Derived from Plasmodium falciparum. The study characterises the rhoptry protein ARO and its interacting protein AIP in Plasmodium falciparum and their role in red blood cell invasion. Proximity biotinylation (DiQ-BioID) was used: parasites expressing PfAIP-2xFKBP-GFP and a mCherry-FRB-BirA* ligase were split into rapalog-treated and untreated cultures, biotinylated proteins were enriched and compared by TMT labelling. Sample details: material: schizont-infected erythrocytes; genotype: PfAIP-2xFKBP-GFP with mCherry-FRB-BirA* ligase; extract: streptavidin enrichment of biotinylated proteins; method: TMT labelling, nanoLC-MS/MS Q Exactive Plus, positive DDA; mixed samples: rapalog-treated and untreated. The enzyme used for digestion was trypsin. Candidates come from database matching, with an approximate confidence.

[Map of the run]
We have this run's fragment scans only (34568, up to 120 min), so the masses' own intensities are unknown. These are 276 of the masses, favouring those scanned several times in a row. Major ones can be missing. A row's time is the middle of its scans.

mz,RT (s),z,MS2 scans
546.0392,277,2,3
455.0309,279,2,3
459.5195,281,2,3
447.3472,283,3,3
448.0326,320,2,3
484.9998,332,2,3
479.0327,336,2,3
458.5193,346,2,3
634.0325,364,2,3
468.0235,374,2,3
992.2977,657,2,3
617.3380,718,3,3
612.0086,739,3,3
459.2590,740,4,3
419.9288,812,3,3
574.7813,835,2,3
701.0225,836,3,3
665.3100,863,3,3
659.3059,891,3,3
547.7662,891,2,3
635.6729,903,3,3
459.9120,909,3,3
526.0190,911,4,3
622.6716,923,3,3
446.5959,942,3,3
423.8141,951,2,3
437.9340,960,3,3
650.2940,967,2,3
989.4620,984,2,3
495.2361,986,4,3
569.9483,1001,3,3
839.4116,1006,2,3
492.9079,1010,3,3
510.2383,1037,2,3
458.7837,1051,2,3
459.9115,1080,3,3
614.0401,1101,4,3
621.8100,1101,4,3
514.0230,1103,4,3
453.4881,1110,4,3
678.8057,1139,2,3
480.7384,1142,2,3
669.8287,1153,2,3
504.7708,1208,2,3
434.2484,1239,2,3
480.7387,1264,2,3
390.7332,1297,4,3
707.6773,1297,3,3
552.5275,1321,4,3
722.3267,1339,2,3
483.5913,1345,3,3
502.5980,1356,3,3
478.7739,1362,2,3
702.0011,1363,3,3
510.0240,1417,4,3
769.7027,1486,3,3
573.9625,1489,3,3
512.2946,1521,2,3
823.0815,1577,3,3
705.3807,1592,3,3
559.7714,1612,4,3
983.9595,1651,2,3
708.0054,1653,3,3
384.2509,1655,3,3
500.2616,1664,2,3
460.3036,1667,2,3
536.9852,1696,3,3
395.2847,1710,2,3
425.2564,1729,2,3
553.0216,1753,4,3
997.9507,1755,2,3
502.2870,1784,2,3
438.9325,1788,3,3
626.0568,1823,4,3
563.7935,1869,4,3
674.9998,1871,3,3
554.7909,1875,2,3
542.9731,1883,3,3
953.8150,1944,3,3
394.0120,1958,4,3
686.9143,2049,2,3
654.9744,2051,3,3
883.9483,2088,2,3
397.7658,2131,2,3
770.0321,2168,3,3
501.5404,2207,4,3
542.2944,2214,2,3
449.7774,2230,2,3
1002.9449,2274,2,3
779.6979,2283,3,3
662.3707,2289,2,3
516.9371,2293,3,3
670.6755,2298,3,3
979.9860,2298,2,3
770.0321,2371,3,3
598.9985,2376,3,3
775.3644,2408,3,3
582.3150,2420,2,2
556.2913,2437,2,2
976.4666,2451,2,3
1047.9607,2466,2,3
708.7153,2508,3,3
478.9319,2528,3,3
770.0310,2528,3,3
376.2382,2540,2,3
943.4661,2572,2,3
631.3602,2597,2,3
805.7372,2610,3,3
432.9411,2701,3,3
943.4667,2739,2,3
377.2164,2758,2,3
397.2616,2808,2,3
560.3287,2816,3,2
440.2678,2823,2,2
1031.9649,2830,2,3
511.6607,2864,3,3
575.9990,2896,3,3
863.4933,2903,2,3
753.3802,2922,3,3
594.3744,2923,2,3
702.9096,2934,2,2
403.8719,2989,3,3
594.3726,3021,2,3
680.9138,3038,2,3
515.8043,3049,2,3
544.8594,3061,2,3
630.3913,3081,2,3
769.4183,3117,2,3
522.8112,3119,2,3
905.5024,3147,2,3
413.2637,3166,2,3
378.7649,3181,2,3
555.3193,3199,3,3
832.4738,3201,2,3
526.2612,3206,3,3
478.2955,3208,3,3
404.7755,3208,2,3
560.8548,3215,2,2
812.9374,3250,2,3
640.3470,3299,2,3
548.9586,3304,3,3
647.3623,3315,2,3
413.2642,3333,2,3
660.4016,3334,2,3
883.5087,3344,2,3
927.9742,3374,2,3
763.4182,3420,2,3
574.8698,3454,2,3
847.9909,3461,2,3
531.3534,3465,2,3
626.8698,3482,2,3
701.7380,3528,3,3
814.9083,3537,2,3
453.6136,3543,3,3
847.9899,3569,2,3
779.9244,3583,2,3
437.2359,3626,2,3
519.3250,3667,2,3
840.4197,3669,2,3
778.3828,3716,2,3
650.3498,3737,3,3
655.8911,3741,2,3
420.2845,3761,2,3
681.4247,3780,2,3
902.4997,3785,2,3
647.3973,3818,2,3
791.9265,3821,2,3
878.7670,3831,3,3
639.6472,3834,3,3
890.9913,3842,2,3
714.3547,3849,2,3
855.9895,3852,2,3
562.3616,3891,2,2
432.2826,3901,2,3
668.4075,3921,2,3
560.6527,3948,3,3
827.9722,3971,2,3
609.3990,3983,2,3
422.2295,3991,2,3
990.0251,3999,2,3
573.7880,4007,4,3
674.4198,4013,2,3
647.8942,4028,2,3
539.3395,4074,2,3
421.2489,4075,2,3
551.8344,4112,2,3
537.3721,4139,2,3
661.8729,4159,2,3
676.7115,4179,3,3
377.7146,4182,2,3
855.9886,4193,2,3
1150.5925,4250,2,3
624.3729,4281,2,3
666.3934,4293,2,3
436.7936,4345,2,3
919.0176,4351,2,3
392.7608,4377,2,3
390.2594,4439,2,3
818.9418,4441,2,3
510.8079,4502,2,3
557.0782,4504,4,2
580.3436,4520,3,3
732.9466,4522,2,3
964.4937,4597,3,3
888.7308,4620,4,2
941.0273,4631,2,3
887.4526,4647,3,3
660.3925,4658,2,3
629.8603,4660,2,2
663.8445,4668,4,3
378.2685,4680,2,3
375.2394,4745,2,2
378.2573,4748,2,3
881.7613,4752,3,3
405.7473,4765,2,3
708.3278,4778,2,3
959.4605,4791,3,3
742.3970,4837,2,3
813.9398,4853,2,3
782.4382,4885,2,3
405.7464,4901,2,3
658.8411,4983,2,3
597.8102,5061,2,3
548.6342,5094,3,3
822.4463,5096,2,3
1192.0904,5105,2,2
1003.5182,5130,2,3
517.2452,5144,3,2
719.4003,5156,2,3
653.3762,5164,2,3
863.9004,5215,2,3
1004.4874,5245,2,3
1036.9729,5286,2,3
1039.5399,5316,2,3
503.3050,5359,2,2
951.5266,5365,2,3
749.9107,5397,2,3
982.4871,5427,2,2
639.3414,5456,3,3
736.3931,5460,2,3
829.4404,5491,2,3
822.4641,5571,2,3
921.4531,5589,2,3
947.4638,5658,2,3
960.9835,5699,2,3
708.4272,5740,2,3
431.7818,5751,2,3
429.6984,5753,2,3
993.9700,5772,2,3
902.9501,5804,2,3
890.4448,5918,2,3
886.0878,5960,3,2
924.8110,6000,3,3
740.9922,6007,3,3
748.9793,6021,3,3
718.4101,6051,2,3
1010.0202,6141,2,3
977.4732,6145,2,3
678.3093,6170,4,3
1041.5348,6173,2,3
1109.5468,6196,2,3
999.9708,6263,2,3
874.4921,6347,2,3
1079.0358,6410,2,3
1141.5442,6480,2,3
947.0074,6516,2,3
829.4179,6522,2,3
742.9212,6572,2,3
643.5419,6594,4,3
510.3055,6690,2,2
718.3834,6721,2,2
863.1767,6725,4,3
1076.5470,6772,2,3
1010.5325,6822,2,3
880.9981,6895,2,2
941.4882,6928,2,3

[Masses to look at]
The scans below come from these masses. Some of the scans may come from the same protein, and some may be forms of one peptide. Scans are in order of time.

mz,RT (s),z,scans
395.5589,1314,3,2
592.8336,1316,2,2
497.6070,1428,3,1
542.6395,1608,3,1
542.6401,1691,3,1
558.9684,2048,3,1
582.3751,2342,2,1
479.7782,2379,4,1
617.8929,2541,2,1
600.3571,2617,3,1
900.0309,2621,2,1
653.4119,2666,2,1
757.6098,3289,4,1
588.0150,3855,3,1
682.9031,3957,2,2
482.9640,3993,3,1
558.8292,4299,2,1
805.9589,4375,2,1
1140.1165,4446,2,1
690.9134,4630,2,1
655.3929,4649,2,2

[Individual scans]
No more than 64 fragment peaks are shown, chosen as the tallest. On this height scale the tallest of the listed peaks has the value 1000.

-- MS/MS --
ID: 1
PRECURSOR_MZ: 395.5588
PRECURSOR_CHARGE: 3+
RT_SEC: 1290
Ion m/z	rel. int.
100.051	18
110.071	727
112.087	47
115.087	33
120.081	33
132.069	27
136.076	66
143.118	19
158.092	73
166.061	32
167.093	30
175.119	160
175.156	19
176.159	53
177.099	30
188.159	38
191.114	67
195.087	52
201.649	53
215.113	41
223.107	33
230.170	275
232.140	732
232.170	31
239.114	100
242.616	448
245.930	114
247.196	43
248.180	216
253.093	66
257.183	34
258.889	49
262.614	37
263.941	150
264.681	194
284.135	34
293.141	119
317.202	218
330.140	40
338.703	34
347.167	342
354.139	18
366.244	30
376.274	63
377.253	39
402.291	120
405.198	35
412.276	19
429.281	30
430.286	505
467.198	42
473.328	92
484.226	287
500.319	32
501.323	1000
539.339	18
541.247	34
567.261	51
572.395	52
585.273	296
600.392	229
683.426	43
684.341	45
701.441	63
Suggested sequence: [TMT6plex]-SIAVTHDGR
Estimated confidence: secure
Assigned peaks: {"imm(H)": 110.071, "imm(R-NH3)": 112.087, "y1-NH3": 158.092, "y1": 175.119, "y2-NH3": 215.113, "tag ion": 230.170, "y2": 232.140, "int TH": 239.114, "y4(2+)": 242.616, "int HD": 253.093, "y5-H2O(2+)": 284.135, "y5(2+)": 293.141, "b1": 317.202, "y3-NH3": 330.140, "y3": 347.167, "int THD": 354.139, "a2": 402.291, "b2-H2O": 412.276, "b2": 430.286, "y4-NH3": 467.198, "a3": 473.328, "y4": 484.226, "b3": 501.323, "y5-H2O": 567.261, "a4": 572.395, "y5": 585.273, "b4": 600.392, "b5-H2O": 683.426, "y6": 684.341, "b5": 701.441}

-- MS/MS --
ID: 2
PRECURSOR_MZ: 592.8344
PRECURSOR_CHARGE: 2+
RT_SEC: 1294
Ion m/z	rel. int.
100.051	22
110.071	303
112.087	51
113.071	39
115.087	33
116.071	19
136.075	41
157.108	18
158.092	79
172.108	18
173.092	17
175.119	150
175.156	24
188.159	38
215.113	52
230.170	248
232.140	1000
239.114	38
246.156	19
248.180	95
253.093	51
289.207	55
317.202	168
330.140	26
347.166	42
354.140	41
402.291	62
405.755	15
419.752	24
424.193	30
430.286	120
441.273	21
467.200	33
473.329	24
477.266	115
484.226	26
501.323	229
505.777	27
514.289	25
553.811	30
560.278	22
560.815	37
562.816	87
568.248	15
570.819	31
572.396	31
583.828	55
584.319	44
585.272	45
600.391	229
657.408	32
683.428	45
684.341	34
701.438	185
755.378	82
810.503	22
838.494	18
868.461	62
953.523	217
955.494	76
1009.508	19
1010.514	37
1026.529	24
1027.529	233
The same neutral mass as scan 1, at another charge and at about the same time. Recurring here: scan 1's b4, b5, y1, y2, y3, y4, y5 and y6.
Suggested sequence: [TMT6plex]-SIAVTHDGR
Estimated confidence: secure
Assigned peaks: {"imm(H)": 110.071, "imm(R-NH3)": 112.087, "y1-H2O": 157.108, "y1-NH3": 158.092, "y1": 175.119, "y2-NH3": 215.113, "tag ion": 230.170, "y2": 232.140, "int TH": 239.114, "int HD": 253.093, "a1": 289.207, "b1": 317.202, "y3-NH3": 330.140, "y3": 347.166, "int THD": 354.140, "a2": 402.291, "b6(2+)": 419.752, "b2": 430.286, "y4-NH3": 467.200, "a3": 473.329, "b7(2+)": 477.266, "y4": 484.226, "b3": 501.323, "b8(2+)": 505.777, "y5-NH3": 568.248, "a4": 572.396, "precursor-H2O(2+)": 583.828, "precursor-NH3(2+)": 584.319, "y5": 585.272, "b4": 600.391, "b5-H2O": 683.428, "y6": 684.341, "b5": 701.438, "y7": 755.378, "a6": 810.503, "b6": 838.494, "y8": 868.461, "b7": 953.523}

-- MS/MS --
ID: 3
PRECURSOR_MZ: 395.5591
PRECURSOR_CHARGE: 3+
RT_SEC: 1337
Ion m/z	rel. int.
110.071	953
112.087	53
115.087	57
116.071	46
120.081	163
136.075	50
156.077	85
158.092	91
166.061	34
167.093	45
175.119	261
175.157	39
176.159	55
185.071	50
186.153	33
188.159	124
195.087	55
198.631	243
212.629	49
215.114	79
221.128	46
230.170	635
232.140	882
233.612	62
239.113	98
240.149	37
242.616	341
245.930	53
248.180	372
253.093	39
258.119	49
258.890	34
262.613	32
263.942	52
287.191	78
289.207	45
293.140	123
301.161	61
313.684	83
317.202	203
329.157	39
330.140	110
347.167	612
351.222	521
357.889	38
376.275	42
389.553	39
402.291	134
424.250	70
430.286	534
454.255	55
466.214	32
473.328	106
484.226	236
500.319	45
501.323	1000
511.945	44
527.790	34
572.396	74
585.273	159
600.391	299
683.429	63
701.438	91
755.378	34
The same precursor as scan 1. The peaks in common include that scan's b5, y1, y2, y3, y4, y4(2+), y5 and y5(2+).
Suggested sequence: [TMT6plex]-SIAVTHDGR
Estimated confidence: secure
Assigned peaks: {"imm(H)": 110.071, "imm(R-NH3)": 112.087, "y1-NH3": 158.092, "y1": 175.119, "y2-NH3": 215.114, "tag ion": 230.170, "y2": 232.140, "y4-H2O(2+)": 233.612, "int TH": 239.113, "y4(2+)": 242.616, "int HD": 253.093, "a1": 289.207, "y5(2+)": 293.140, "b1": 317.202, "y3-H2O": 329.157, "y3-NH3": 330.140, "y3": 347.167, "precursor-H2O(3+)": 389.553, "a2": 402.291, "b2": 430.286, "y4-H2O": 466.214, "a3": 473.328, "y4": 484.226, "b3": 501.323, "a4": 572.396, "y5": 585.273, "b4": 600.391, "b5-H2O": 683.429, "b5": 701.438, "y7": 755.378}

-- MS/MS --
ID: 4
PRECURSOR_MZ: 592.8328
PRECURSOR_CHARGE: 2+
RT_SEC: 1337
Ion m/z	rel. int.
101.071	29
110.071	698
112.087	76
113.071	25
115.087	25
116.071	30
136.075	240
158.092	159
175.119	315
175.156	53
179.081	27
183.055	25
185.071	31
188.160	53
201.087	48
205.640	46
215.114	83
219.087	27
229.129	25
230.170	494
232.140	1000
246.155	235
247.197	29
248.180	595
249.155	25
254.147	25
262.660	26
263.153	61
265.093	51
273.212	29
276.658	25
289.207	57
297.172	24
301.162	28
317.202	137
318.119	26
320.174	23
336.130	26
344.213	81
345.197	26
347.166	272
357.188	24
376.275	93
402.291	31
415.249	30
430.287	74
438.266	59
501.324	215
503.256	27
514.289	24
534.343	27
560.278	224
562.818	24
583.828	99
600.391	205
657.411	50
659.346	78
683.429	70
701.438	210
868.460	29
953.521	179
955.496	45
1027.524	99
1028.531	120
The same precursor as scan 2. Recurring here: scan 2's b3, b4, b5, b7, y1, y2, y3 and y8.
Suggested sequence: [TMT6plex]-SIAVTHDGR
Estimated confidence: secure
Assigned peaks: {"imm(H)": 110.071, "imm(R-NH3)": 112.087, "y1-NH3": 158.092, "y1": 175.119, "y2-NH3": 215.114, "tag ion": 230.170, "y2": 232.140, "a1": 289.207, "b1": 317.202, "y3": 347.166, "a2": 402.291, "b2": 430.287, "b3": 501.324, "precursor-H2O(2+)": 583.828, "b4": 600.391, "b5-H2O": 683.429, "b5": 701.438, "y8": 868.460, "b7": 953.521}

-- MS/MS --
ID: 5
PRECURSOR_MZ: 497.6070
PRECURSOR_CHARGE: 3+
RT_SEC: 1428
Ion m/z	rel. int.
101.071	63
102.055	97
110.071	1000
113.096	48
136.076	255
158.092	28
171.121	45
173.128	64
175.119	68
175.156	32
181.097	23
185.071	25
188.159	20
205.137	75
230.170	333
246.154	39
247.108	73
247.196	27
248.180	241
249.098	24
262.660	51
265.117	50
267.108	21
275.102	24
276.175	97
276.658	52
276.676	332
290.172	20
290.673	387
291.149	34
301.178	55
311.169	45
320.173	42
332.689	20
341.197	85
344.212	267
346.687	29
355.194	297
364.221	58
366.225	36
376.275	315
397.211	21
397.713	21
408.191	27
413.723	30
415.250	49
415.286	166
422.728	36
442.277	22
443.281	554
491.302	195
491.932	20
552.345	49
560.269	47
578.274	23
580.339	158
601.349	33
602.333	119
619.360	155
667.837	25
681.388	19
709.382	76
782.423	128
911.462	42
Suggested sequence: [TMT6plex]-NVHEYQDK[TMT6plex]
Estimated confidence: secure
Assigned peaks: {"imm(Q)": 101.071, "imm(E)": 102.055, "imm(H)": 110.071, "imm(Y)": 136.076, "tag ion": 230.170, "y2(2+)": 246.154, "int HE-H2O": 249.098, "int HE": 267.108, "b3(2+)": 290.673, "y3-H2O(2+)": 301.178, "b1": 344.212, "b4(2+)": 355.194, "y1": 376.275, "a2": 415.286, "b2": 443.281, "y2": 491.302, "precursor-NH3(3+)": 491.932, "a3": 552.345, "b3": 580.339, "y3-H2O": 601.349, "y3-NH3": 602.333, "y3": 619.360, "a4": 681.388, "b4": 709.382, "y4": 782.423, "y5": 911.462}

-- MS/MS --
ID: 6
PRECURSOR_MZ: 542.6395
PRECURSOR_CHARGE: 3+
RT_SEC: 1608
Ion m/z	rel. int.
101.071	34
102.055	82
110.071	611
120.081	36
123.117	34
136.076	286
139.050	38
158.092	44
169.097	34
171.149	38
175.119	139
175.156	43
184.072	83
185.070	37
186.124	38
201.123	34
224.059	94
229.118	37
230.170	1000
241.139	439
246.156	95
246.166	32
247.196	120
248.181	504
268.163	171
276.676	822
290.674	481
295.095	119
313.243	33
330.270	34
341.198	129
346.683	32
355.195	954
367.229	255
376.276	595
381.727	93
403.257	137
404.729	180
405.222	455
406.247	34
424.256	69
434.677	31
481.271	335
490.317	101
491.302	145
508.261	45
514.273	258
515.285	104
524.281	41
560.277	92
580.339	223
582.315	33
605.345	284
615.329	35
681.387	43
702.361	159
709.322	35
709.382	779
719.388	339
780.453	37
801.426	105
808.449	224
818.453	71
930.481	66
Suggested sequence: [TMT6plex]-HNVEVVNNN[Deamidated]K[TMT6plex]
Estimated confidence: probable
Lower-ranked matches: [TMT6plex]-HNVEVVNN[Deamidated]NK[TMT6plex], outside chance
Assigned peaks, taking the likeliest candidate: {"imm(E)": 102.055, "imm(H)": 110.071, "int VE-CO": 201.123, "int VE": 229.118, "tag ion": 230.170, "b2(2+)": 241.139, "y2(2+)": 246.156, "b3(2+)": 290.674, "b4-NH3(2+)": 346.683, "b4(2+)": 355.195, "b1": 367.229, "y1": 376.276, "b5(2+)": 404.729, "b2": 481.271, "y2": 491.302, "b3": 580.339, "y3": 605.345, "a4": 681.387, "y4-NH3": 702.361, "b4": 709.382, "y4": 719.388, "a5": 780.453, "y5-NH3": 801.426, "b5": 808.449, "y5": 818.453}

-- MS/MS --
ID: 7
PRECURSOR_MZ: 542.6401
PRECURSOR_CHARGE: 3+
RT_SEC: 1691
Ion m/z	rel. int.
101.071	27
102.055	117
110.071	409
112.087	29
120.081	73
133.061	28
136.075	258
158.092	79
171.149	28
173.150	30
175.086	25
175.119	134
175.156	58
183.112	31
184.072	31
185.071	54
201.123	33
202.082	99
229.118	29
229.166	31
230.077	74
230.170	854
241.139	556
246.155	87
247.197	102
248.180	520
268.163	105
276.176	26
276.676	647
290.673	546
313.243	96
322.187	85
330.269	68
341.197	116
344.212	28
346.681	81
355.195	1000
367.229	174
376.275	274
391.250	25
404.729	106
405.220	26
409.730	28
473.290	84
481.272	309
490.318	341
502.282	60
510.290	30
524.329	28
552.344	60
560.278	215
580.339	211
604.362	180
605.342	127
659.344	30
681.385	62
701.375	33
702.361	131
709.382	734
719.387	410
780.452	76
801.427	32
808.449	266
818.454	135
The same precursor as scan 6. A modification may sit on another residue here, which would move the fragments between the two sites. The peaks in common include that scan's b4, b4(2+), b5, b5(2+), y1, y3, y4 and y5.
Suggested sequence: [TMT6plex]-HNVEVVNN[Deamidated]NK[TMT6plex]
Estimated confidence: favoured
Lower-ranked matches: [TMT6plex]-HNVEVVN[Deamidated]NNK[TMT6plex], outside chance
Assigned peaks, taking the likeliest candidate: {"imm(E)": 102.055, "imm(H)": 110.071, "int VE-CO": 201.123, "int NN[Deamidated]-CO": 202.082, "int VE": 229.118, "int NN[Deamidated]": 230.077, "tag ion": 230.170, "b2(2+)": 241.139, "b3(2+)": 290.673, "b4-NH3(2+)": 346.681, "b4(2+)": 355.195, "b1": 367.229, "y1": 376.275, "b5(2+)": 404.729, "y5(2+)": 409.730, "y2-NH3": 473.290, "b2": 481.272, "y2": 490.318, "b7-H2O(2+)": 502.282, "a3": 552.344, "b3": 580.339, "y3": 605.342, "a4": 681.385, "y4-H2O": 701.375, "y4-NH3": 702.361, "b4": 709.382, "y4": 719.387, "a5": 780.452, "y5-NH3": 801.427, "b5": 808.449, "y5": 818.454}

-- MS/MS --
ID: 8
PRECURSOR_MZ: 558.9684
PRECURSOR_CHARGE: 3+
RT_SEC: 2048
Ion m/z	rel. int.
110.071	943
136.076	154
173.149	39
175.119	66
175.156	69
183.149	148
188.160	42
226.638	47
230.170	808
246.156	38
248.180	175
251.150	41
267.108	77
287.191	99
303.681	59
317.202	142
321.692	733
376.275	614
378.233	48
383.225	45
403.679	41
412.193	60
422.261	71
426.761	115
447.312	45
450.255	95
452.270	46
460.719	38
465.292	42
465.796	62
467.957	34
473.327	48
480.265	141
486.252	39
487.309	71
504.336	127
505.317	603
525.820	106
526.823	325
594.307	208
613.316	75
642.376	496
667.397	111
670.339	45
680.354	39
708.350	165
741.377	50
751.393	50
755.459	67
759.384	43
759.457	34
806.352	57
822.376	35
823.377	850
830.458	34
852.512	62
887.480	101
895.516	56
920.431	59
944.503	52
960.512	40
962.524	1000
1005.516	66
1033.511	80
Suggested sequence: [TMT6plex]-SYNNDPIHEK[TMT6plex]
Estimated confidence: secure
Assigned peaks: {"imm(H)": 110.071, "imm(Y)": 136.076, "tag ion": 230.170, "int IH": 251.150, "int HE": 267.108, "b1": 317.202, "y3(2+)": 321.692, "y1": 376.275, "y4(2+)": 378.233, "y5(2+)": 426.761, "a2": 452.270, "b2": 480.265, "y2-H2O": 487.309, "y2": 505.317, "b3": 594.307, "y3": 642.376, "a4": 680.354, "b4": 708.350, "y4": 755.459, "b5-NH3": 806.352, "b5": 823.377, "y5": 852.512, "b6": 920.431, "a7": 1005.516, "b7": 1033.511}

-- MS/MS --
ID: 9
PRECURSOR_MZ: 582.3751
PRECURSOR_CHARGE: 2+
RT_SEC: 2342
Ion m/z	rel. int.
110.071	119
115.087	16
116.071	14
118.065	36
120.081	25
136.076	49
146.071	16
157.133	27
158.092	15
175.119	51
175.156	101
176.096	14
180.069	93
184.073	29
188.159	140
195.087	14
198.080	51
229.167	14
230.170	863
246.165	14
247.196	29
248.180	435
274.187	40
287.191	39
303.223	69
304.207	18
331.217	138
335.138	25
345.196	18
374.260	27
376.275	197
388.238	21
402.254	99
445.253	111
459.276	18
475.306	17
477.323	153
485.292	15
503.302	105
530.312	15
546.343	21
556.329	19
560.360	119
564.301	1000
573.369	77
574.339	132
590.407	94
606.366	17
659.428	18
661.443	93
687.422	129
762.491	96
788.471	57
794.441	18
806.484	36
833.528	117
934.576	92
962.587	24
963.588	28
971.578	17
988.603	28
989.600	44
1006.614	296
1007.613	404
Suggested sequence: [TMT6plex]-TATALTK[TMT6plex]
Estimated confidence: secure
Assigned peaks: {"tag ion": 230.170, "a1": 303.223, "b1": 331.217, "a2": 374.260, "y1": 376.275, "b2": 402.254, "a3": 475.306, "y2": 477.323, "b3-H2O": 485.292, "b3": 503.302, "a4": 546.343, "b4-H2O": 556.329, "precursor-H2O(2+)": 573.369, "b4": 574.339, "y3": 590.407, "a5": 659.428, "y4": 661.443, "b5": 687.422, "y5": 762.491, "b6": 788.471, "y6": 833.528}

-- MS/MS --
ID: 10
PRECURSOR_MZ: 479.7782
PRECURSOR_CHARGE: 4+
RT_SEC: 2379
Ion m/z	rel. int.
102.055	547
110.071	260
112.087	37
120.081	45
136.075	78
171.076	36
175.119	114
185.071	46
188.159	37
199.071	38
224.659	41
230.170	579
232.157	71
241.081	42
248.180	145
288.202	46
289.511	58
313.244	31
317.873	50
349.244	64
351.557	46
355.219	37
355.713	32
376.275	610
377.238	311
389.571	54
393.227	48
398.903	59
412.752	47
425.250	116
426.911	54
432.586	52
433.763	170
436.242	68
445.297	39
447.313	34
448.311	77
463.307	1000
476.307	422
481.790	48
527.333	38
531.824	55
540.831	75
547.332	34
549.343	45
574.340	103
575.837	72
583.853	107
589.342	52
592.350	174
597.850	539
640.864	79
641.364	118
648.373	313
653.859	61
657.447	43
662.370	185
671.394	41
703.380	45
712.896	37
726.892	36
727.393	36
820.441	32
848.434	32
Suggested sequence: [TMT6plex]-FVPHRITNEESK[TMT6plex] at M+1
Estimated confidence: secure
Assigned peaks: {"imm(E)": 102.055, "imm(H)": 110.071, "imm(R-NH3)": 112.087, "imm(F)": 120.081, "tag ion": 230.170, "y2(2+)": 232.157, "b5(3+)": 289.511, "a1": 349.244, "b4(2+)": 355.713, "y1": 376.275, "b1": 377.238, "b8(3+)": 398.903, "b5-NH3(2+)": 425.250, "b5(2+)": 433.763, "y2-H2O": 445.297, "a2": 448.311, "y2": 463.307, "b2": 476.307, "b6-NH3(2+)": 481.790, "b7-H2O(2+)": 531.824, "b7(2+)": 540.831, "y3-H2O": 574.340, "b8-NH3(2+)": 589.342, "y3": 592.350, "b8(2+)": 597.850, "b9-NH3(2+)": 653.859, "b9(2+)": 662.370, "y4-H2O": 703.380, "b10(2+)": 726.892, "b10(2+) isotope": 727.393}

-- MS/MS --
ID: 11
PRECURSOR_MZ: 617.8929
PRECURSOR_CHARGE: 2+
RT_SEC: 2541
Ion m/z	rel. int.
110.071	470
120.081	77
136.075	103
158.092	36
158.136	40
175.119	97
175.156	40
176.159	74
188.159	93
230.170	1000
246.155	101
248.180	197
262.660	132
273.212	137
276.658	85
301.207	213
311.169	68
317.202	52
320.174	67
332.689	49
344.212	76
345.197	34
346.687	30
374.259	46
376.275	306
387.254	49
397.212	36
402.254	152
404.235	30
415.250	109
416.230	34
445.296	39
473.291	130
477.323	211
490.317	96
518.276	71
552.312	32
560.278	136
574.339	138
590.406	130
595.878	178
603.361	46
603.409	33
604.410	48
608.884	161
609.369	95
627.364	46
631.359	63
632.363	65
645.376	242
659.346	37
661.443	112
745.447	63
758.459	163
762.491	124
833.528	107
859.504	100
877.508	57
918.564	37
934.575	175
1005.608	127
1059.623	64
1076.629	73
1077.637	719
Compared with scan 9, the neutral mass is about 71.04 Da heavier. Shared peaks include that scan's y1, y2, y3, y4, y5 and y6. Moved by the same mass: that scan's b1 to 402.254 (b2 here), b2 to 473.291 (b3 here), b3 to 574.339 (b4 here), b4 to 645.376 (b5 here), b5 to 758.459 (b6 here).
Suggested sequence: [TMT6plex]-ATATALTK[TMT6plex]
Estimated confidence: secure
Assigned peaks: {"tag ion": 230.170, "a1": 273.212, "b1": 301.207, "a2": 374.259, "y1": 376.275, "b2": 402.254, "a3": 445.296, "b3": 473.291, "y2": 477.323, "b4": 574.339, "y3": 590.406, "precursor-H2O(2+)": 608.884, "b5-H2O": 627.364, "b5": 645.376, "y4": 661.443, "b6": 758.459, "y5": 762.491, "y6": 833.528, "b7": 859.504, "y7": 934.575}

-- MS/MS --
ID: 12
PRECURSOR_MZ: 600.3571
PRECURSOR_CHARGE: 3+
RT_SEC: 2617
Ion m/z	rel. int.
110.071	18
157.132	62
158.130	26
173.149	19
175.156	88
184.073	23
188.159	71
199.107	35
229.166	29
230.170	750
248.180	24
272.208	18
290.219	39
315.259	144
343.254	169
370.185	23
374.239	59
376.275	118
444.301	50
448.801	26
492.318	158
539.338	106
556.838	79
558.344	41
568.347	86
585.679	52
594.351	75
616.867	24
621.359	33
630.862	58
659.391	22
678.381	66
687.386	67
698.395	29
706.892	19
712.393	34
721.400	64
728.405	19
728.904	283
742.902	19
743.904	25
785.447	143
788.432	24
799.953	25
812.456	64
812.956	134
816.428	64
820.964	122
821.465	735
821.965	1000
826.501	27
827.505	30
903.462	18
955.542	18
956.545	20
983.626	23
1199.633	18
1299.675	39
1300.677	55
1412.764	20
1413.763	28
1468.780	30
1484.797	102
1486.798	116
Suggested sequence: [TMT6plex]-ITNEESK[TMT6plex]YK[TMT6plex]
Estimated confidence: secure
Assigned peaks: {"tag ion": 230.170, "a1": 315.259, "b1": 343.254, "y1": 376.275, "b2": 444.301, "y3(2+)": 448.801, "y4(2+)": 492.318, "y2": 539.338, "y5(2+)": 556.838, "b3": 558.344, "precursor-H2O(3+)": 594.351, "y6(2+)": 621.359, "b7(2+)": 630.862, "a4": 659.391, "y7(2+)": 678.381, "b4": 687.386, "b8(2+)": 712.393, "y8(2+)": 728.904, "a5": 788.432, "b5": 816.428, "b6": 903.462, "y4": 983.626}

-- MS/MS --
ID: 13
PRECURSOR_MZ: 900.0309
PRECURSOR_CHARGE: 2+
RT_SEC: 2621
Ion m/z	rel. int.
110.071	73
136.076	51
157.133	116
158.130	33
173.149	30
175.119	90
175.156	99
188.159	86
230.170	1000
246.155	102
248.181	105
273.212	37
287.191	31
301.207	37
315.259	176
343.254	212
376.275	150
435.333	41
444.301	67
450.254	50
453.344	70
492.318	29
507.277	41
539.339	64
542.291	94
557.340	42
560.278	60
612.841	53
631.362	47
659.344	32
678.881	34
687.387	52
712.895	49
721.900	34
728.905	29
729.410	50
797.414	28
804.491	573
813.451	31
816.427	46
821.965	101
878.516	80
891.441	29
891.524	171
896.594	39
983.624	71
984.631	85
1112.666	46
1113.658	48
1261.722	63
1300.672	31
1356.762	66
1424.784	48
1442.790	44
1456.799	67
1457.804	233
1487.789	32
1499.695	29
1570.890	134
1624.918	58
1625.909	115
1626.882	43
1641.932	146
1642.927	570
Same neutral mass as scan 12, at another charge and at about the same time. Recurring here: that scan's b2, b4, b5, y1, y2, y4, y4(2+) and y8(2+).
Suggested sequence: [TMT6plex]-ITNEESK[TMT6plex]YK[TMT6plex]
Estimated confidence: secure
Assigned peaks: {"imm(Y)": 136.076, "tag ion": 230.170, "a1": 315.259, "b1": 343.254, "y1": 376.275, "b2": 444.301, "y4(2+)": 492.318, "y2": 539.339, "y6-NH3(2+)": 612.841, "b4": 687.387, "y8(2+)": 728.905, "y8(2+) isotope": 729.410, "b5": 816.427, "y3": 896.594, "y4": 983.624, "y4 isotope": 984.631, "y5": 1112.666, "y8": 1456.799}

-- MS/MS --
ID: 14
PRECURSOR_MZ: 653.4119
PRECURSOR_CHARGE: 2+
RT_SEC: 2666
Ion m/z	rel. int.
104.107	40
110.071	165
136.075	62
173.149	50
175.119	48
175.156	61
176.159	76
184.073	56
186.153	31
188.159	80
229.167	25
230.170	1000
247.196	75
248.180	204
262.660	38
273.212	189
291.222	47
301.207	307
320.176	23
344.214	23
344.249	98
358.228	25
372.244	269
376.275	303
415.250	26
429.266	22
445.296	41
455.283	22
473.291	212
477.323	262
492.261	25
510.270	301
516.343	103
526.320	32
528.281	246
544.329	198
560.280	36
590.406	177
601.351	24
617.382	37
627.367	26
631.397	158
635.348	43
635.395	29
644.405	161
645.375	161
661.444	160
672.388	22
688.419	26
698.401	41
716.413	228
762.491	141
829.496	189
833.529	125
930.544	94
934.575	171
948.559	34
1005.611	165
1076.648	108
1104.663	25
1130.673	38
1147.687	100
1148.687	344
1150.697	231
Against scan 11, this peptide measures about 71.04 Da heavier. The peaks in common include scan 11's b1, y1, y2, y3, y4, y5, y6 and y7. Moved by the same mass: that scan's b2 to 473.291 (b3 here), b3 to 544.329 (b4 here), b4 to 645.375 (b5 here), b5 to 716.413 (b6 here), b6 to 829.496 (b7 here).
Suggested sequence: [TMT6plex]-AATATALTK[TMT6plex]
Estimated confidence: secure
Assigned peaks: {"tag ion": 230.170, "a1": 273.212, "b1": 301.207, "a2": 344.249, "b2": 372.244, "y1": 376.275, "a3": 445.296, "b3-H2O": 455.283, "b3": 473.291, "y2": 477.323, "b4-H2O": 526.320, "b4": 544.329, "y3": 590.406, "a5": 617.382, "b5-H2O": 627.367, "precursor-H2O(2+)": 644.405, "b5": 645.375, "y4": 661.444, "a6": 688.419, "b6-H2O": 698.401, "b6": 716.413, "y5": 762.491, "b7": 829.496, "y6": 833.529, "b8": 930.544, "y7": 934.575, "y8": 1005.611}

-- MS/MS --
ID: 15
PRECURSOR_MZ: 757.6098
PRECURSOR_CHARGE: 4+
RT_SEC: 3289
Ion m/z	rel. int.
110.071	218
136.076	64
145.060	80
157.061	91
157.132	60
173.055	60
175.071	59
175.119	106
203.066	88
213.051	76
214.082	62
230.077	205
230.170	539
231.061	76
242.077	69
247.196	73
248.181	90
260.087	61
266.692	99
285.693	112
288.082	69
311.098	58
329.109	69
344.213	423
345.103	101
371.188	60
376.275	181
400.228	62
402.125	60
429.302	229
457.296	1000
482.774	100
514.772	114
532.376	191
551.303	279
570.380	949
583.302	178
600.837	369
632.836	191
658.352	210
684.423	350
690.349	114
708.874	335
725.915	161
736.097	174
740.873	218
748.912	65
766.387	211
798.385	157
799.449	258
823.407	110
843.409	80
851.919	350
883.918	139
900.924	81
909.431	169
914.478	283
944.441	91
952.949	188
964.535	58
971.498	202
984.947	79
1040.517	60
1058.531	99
Suggested sequence: [TMT6plex]-NILNDDGSSDGNDTDVHSM[Oxidation]FDRK[TMT6plex] at M+1
Estimated confidence: secure
Assigned peaks: {"imm(H)": 110.071, "int GS": 145.060, "int SS-H2O": 157.061, "int DG": 173.055, "int SS": 175.071, "int SD": 203.066, "int ND": 230.077, "tag ion": 230.170, "int DD": 231.061, "int DGS-H2O": 242.077, "int DGS": 260.087, "y2(2+)": 266.692, "int DDG": 288.082, "b1": 344.213, "int NDD": 345.103, "y1": 376.275, "int NDDG": 402.125, "a2": 429.302, "b2": 457.296, "y6-CH4SO(2+)": 482.774, "y6(2+)": 514.772, "y2": 532.376, "y7-CH4SO(2+)": 551.303, "b3": 570.380, "y7(2+)": 583.302, "y8-CH4SO(2+)": 600.837, "y8(2+)": 632.836, "y9-CH4SO(2+)": 658.352, "b4": 684.423, "y9(2+)": 690.349, "y10-CH4SO(2+)": 708.874, "y10(2+)": 740.873, "y11-CH4SO(2+)": 766.387, "y11(2+)": 798.385, "b5": 799.449, "y13-CH4SO(2+)": 851.919, "y13(2+)": 883.918, "b6": 914.478, "y15-CH4SO(2+)": 952.949, "y6-CH4SO": 964.535, "b7": 971.498, "y15(2+)": 984.947, "b8-H2O": 1040.517, "b8": 1058.531}

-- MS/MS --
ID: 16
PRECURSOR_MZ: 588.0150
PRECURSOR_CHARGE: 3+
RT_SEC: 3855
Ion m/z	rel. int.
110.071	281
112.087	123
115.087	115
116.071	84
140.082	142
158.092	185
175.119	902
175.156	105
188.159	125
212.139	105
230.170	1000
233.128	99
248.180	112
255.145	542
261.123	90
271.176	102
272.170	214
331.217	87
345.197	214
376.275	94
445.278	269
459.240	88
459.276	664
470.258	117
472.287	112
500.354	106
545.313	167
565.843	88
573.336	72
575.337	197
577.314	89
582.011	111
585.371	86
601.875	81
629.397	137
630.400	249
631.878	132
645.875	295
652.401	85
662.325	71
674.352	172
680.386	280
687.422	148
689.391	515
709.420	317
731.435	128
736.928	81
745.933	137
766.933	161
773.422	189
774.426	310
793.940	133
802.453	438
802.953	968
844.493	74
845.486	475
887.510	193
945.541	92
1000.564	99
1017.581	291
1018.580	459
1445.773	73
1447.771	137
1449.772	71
Suggested sequence: [TMT6plex]-DNTK[TMT6plex]PYISLPR
Estimated confidence: secure
Assigned peaks: {"imm(R-NH3)": 112.087, "y1-NH3": 158.092, "y1": 175.119, "tag ion": 230.170, "y2-NH3": 255.145, "y2": 272.170, "b1": 345.197, "b2": 459.240, "b4(2+)": 459.276, "y4": 472.287, "precursor-H2O(3+)": 582.011, "y5": 585.371, "y8(2+)": 601.875, "b7(2+)": 645.875, "y9(2+)": 652.401, "b8-H2O(2+)": 680.386, "b8(2+)": 689.391, "y10(2+)": 709.420, "b9-H2O(2+)": 736.928, "b9(2+)": 745.933, "y7": 845.486}

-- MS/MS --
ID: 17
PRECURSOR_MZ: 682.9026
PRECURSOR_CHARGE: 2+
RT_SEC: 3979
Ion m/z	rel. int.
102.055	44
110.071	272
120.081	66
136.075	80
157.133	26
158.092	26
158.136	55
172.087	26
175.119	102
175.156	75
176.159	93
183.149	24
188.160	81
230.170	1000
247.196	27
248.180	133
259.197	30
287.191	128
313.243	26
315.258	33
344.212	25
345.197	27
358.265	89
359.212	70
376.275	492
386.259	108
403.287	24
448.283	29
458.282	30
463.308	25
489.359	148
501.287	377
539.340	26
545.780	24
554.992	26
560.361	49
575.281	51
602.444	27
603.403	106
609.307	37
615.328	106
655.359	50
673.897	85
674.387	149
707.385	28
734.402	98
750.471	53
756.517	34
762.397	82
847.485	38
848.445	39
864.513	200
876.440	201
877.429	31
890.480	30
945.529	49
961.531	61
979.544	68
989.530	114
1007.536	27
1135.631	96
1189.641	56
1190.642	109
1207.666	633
Suggested sequence: [TMT6plex]-GVDNFNIK[TMT6plex]
Estimated confidence: secure
Assigned peaks: {"imm(F)": 120.081, "tag ion": 230.170, "a1": 259.197, "b1": 287.191, "a2": 358.265, "y1": 376.275, "b2": 386.259, "y2": 489.359, "b3": 501.287, "y3": 603.403, "b4": 615.328, "precursor-H2O(2+)": 673.897, "precursor-NH3(2+)": 674.387, "a5": 734.402, "y4": 750.471, "b5": 762.397, "y5-NH3": 847.485, "a6": 848.445, "y5": 864.513, "b6": 876.440, "y6-H2O": 961.531, "y6": 979.544, "b7": 989.530}

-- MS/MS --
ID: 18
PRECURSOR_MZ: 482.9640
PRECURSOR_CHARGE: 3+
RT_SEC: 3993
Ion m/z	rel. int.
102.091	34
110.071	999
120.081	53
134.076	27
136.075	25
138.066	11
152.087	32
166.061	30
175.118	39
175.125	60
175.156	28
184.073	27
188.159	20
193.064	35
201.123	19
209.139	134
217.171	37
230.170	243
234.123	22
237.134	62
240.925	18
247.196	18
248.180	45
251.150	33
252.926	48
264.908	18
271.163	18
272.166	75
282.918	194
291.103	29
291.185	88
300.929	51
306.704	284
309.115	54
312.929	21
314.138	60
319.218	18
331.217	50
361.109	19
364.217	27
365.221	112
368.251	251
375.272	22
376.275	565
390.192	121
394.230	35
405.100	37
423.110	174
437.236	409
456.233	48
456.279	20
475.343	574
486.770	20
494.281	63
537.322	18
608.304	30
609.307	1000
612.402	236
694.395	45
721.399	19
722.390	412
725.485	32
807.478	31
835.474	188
Suggested sequence: [TMT6plex]-TYDIIHVK[TMT6plex]
Estimated confidence: secure
Assigned peaks: {"imm(H)": 110.071, "imm(Y)": 136.075, "int HV-CO": 209.139, "tag ion": 230.170, "int HV": 237.134, "int IH": 251.150, "y3(2+)": 306.704, "b1": 331.217, "y1": 376.275, "y2": 475.343, "b6(2+)": 486.770, "b2": 494.281, "b3": 609.307, "y3": 612.402, "a4": 694.395, "b4": 722.390, "y4": 725.485, "a5": 807.478, "b5": 835.474}

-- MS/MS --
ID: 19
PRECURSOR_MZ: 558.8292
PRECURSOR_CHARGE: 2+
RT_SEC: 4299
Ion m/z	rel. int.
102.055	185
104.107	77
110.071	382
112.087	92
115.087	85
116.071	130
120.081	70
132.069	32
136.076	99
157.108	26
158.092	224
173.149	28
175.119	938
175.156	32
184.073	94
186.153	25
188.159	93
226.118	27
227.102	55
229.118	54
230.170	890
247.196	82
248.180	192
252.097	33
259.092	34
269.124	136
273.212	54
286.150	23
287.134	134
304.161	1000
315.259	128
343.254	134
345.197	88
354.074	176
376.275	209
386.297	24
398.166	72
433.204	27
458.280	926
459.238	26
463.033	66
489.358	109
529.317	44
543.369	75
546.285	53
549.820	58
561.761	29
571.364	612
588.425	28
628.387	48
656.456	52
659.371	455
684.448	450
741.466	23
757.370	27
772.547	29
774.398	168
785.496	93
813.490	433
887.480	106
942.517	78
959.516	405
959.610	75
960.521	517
Suggested sequence: [TMT6plex]-LDIIEER
Estimated confidence: secure
Assigned peaks: {"imm(E)": 102.055, "imm(R-NH3)": 112.087, "y1-H2O": 157.108, "y1-NH3": 158.092, "y1": 175.119, "int DI": 229.118, "tag ion": 230.170, "int EE": 259.092, "y2-H2O": 286.150, "y2-NH3": 287.134, "y2": 304.161, "a1": 315.259, "b1": 343.254, "y3": 433.204, "b2": 458.280, "a3": 543.369, "y4": 546.285, "precursor-H2O(2+)": 549.820, "b3": 571.364, "a4": 656.456, "y5": 659.371, "b4": 684.448, "y6-NH3": 757.370, "y6": 774.398, "a5": 785.496, "b5": 813.490}

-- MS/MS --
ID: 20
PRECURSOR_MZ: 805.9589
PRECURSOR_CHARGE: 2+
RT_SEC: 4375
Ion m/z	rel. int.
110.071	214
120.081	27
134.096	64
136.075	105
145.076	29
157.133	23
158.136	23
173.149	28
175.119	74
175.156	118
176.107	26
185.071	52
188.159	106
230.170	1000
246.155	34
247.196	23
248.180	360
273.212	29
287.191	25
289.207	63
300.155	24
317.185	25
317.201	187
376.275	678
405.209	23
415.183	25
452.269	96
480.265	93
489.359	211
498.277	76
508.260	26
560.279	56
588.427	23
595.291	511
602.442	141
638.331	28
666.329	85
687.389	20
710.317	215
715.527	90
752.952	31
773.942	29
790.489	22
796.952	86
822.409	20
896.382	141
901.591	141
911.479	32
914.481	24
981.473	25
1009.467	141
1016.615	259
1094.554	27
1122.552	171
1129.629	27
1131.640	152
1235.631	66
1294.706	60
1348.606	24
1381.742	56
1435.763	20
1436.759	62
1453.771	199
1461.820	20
Suggested sequence: [TMT6plex]-SYN[Deamidated]DGEIIIK[TMT6plex]
Estimated confidence: secure
Assigned peaks: {"imm(Y)": 136.075, "tag ion": 230.170, "a1": 289.207, "int GEI": 300.155, "b1": 317.201, "y1": 376.275, "int DGEI": 415.183, "a2": 452.269, "b2": 480.265, "y2": 489.359, "b3": 595.291, "y3": 602.442, "b4": 710.317, "y4": 715.527, "precursor-H2O(2+)": 796.952, "b6": 896.382, "y6": 901.591, "a7": 981.473, "b7": 1009.467, "y7": 1016.615, "a8": 1094.554, "b8": 1122.552, "y8": 1131.640, "b9": 1235.631, "y9": 1294.706}

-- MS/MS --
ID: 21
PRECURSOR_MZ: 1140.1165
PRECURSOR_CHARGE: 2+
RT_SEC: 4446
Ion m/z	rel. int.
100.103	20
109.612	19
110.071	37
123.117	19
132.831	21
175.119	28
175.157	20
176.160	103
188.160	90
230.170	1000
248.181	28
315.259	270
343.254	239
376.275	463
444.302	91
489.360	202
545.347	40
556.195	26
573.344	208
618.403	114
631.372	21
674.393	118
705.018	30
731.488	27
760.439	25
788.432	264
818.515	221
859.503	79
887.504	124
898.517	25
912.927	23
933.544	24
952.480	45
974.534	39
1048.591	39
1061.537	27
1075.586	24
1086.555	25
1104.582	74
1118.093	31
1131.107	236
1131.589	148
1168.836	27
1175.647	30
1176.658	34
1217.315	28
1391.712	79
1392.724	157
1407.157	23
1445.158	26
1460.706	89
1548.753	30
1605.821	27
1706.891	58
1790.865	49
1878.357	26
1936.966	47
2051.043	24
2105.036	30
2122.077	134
Suggested sequence: [TMT6plex]-ITETNVSEQNDSLELK[TMT6plex] at M+1
Estimated confidence: favoured
Assigned peaks: {"tag ion": 230.170, "a1": 315.259, "b1": 343.254, "y1": 376.275, "b2": 444.302, "y2": 489.360, "a3": 545.347, "b3": 573.344, "y3": 618.403, "b4": 674.393, "y4": 731.488, "a5": 760.439, "b5": 788.432, "y5": 818.515, "a6": 859.503, "b6": 887.504, "y6": 933.544, "b7": 974.534, "b8-NH3": 1086.555, "precursor-NH3(2+)": 1131.107, "y8": 1175.647, "y8 isotope": 1176.658, "y10": 1391.712, "y10 isotope": 1392.724, "b11": 1460.706}

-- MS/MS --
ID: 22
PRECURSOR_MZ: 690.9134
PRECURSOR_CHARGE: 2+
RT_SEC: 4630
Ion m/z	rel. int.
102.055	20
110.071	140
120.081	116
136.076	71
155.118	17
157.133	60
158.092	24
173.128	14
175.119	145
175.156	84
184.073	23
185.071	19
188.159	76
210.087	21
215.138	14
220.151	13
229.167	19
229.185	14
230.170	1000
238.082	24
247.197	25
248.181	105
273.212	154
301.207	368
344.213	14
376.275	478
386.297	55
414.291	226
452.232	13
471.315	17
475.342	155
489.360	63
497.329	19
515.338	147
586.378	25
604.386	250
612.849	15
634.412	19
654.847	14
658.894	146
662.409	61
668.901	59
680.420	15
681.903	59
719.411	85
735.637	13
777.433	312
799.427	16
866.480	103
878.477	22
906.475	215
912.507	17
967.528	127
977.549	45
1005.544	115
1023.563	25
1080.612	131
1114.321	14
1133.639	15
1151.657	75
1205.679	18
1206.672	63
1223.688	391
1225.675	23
Suggested sequence: [TMT6plex]-ALTFDEVK[TMT6plex]
Estimated confidence: secure
Assigned peaks: {"imm(E)": 102.055, "imm(F)": 120.081, "int LT": 215.138, "tag ion": 230.170, "a1": 273.212, "b1": 301.207, "y1": 376.275, "a2": 386.297, "b2": 414.291, "y2": 475.342, "b3-H2O": 497.329, "b3": 515.338, "y3-H2O": 586.378, "y3": 604.386, "a4": 634.412, "b4": 662.409, "precursor-H2O(2+)": 681.903, "y4": 719.411, "b5": 777.433, "y5": 866.480, "a6": 878.477, "b6": 906.475, "y6": 967.528, "a7": 977.549, "b7": 1005.544, "y7": 1080.612}

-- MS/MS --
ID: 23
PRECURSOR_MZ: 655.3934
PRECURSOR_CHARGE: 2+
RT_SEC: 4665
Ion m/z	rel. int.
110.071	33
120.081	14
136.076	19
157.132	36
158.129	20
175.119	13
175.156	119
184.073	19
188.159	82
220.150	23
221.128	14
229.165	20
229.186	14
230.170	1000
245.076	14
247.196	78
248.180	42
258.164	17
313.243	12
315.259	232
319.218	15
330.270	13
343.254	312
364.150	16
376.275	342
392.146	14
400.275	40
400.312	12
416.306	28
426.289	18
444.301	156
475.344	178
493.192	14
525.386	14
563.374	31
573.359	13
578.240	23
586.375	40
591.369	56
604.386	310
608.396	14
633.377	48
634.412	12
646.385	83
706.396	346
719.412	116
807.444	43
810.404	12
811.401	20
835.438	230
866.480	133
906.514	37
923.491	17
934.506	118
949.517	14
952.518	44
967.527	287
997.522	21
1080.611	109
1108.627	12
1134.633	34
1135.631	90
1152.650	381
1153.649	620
Against scan 22, this peptide measures about 71.04 Da lighter. Shared peaks include that scan's y1, y2, y3, y4, y5 and y6. Shifted by that mass: that scan's b2 to 343.254 (b1 here), b3 to 444.301 (b2 here), b4 to 591.369 (b3 here), b5 to 706.396 (b4 here), b6 to 835.438 (b5 here).
Suggested sequence: [TMT6plex]-LTFDEVK[TMT6plex]
Estimated confidence: secure
Assigned peaks: {"imm(F)": 120.081, "tag ion": 230.170, "int DE": 245.076, "a1": 315.259, "b1": 343.254, "int TFD": 364.150, "y1": 376.275, "int FDE": 392.146, "a2": 416.306, "b2-H2O": 426.289, "b2": 444.301, "y2": 475.344, "int TFDE": 493.192, "a3": 563.374, "b3-H2O": 573.359, "y3-H2O": 586.375, "b3": 591.369, "y3": 604.386, "precursor-H2O(2+)": 646.385, "b4": 706.396, "y4": 719.412, "a5": 807.444, "b5": 835.438, "y5": 866.480, "a6": 906.514, "b6": 934.506, "y6-H2O": 949.517, "y6": 967.527}

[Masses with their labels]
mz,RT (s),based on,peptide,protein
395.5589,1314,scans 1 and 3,[TMT6plex]-SIAVTHDGR,40S ribosomal protein S4 (Q8IIU8)
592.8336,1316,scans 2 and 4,[TMT6plex]-SIAVTHDGR,40S ribosomal protein S4 (Q8IIU8)
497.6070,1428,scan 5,[TMT6plex]-NVHEYQDK[TMT6plex],DNA polymerase (Q9BHN0)
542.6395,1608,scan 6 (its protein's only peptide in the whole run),[TMT6plex]-HNVEVVNNN[Deamidated]K[TMT6plex] (site uncertain),Prodrug activation and resistance esterase (Q8IBZ2) (rests on one peptide)
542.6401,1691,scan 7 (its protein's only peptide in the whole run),[TMT6plex]-HNVEVVNN[Deamidated]NK[TMT6plex] (site uncertain),Prodrug activation and resistance esterase (Q8IBZ2) (rests on one peptide)
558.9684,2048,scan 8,[TMT6plex]-SYNNDPIHEK[TMT6plex],DNA polymerase (Q9BHN0)
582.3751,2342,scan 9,[TMT6plex]-TATALTK[TMT6plex],pkar
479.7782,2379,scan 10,[TMT6plex]-FVPHRITNEESK[TMT6plex] at M+1,40S ribosomal protein S4 (Q8IIU8)
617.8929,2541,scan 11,[TMT6plex]-ATATALTK[TMT6plex],pkar
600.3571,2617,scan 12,[TMT6plex]-ITNEESK[TMT6plex]YK[TMT6plex],40S ribosomal protein S4 (Q8IIU8)
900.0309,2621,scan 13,[TMT6plex]-ITNEESK[TMT6plex]YK[TMT6plex],40S ribosomal protein S4 (Q8IIU8)
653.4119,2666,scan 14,[TMT6plex]-AATATALTK[TMT6plex],pkar
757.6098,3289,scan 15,[TMT6plex]-NILNDDGSSDGNDTDVHSM[Oxidation]FDRK[TMT6plex] at M+1,pkar
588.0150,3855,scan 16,[TMT6plex]-DNTK[TMT6plex]PYISLPR,40S ribosomal protein S4 (Q8IIU8)
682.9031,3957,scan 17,[TMT6plex]-GVDNFNIK[TMT6plex],Merozoite surface protein 6 (Q8IJ58)
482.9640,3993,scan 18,[TMT6plex]-TYDIIHVK[TMT6plex],40S ribosomal protein S4 (Q8IIU8)
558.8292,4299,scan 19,[TMT6plex]-LDIIEER,40S ribosomal protein S4 (Q8IIU8)
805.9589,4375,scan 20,[TMT6plex]-SYN[Deamidated]DGEIIIK[TMT6plex],pkar
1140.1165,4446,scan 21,[TMT6plex]-ITETNVSEQNDSLELK[TMT6plex] at M+1 (uncertain),"Merozoite surface protein 6 (Q8IJ58), if the peptide is right"
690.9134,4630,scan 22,[TMT6plex]-ALTFDEVK[TMT6plex],40S ribosomal protein S4 (Q8IIU8)
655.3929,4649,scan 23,[TMT6plex]-LTFDEVK[TMT6plex],40S ribosomal protein S4 (Q8IIU8)

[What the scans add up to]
- Scans 1, 2, 3, 4, 10, 12, 13, 16, 18, 19, 22 and 23: 8 peptides of 40S ribosomal protein S4 (PF3D7_1105400, Q8IIU8). These scans cover residues 55-62, 109-122, 137-145, 204-211, 230-240 and 246-252 of its 261 residues.
- Scans 5 and 8: 2 peptides of DNA polymerase (Q9BHN0). These scans cover residues 450-459 and 1396-1403 of its 1855 residues.
- Scans 9, 11, 14, 15 and 20: 5 peptides of Putative cAMP-dependent protein kinase regulatory subunit (pkar, Q8T323). These scans cover residues 106-128, 269-277 and 332-341 of its 441 residues.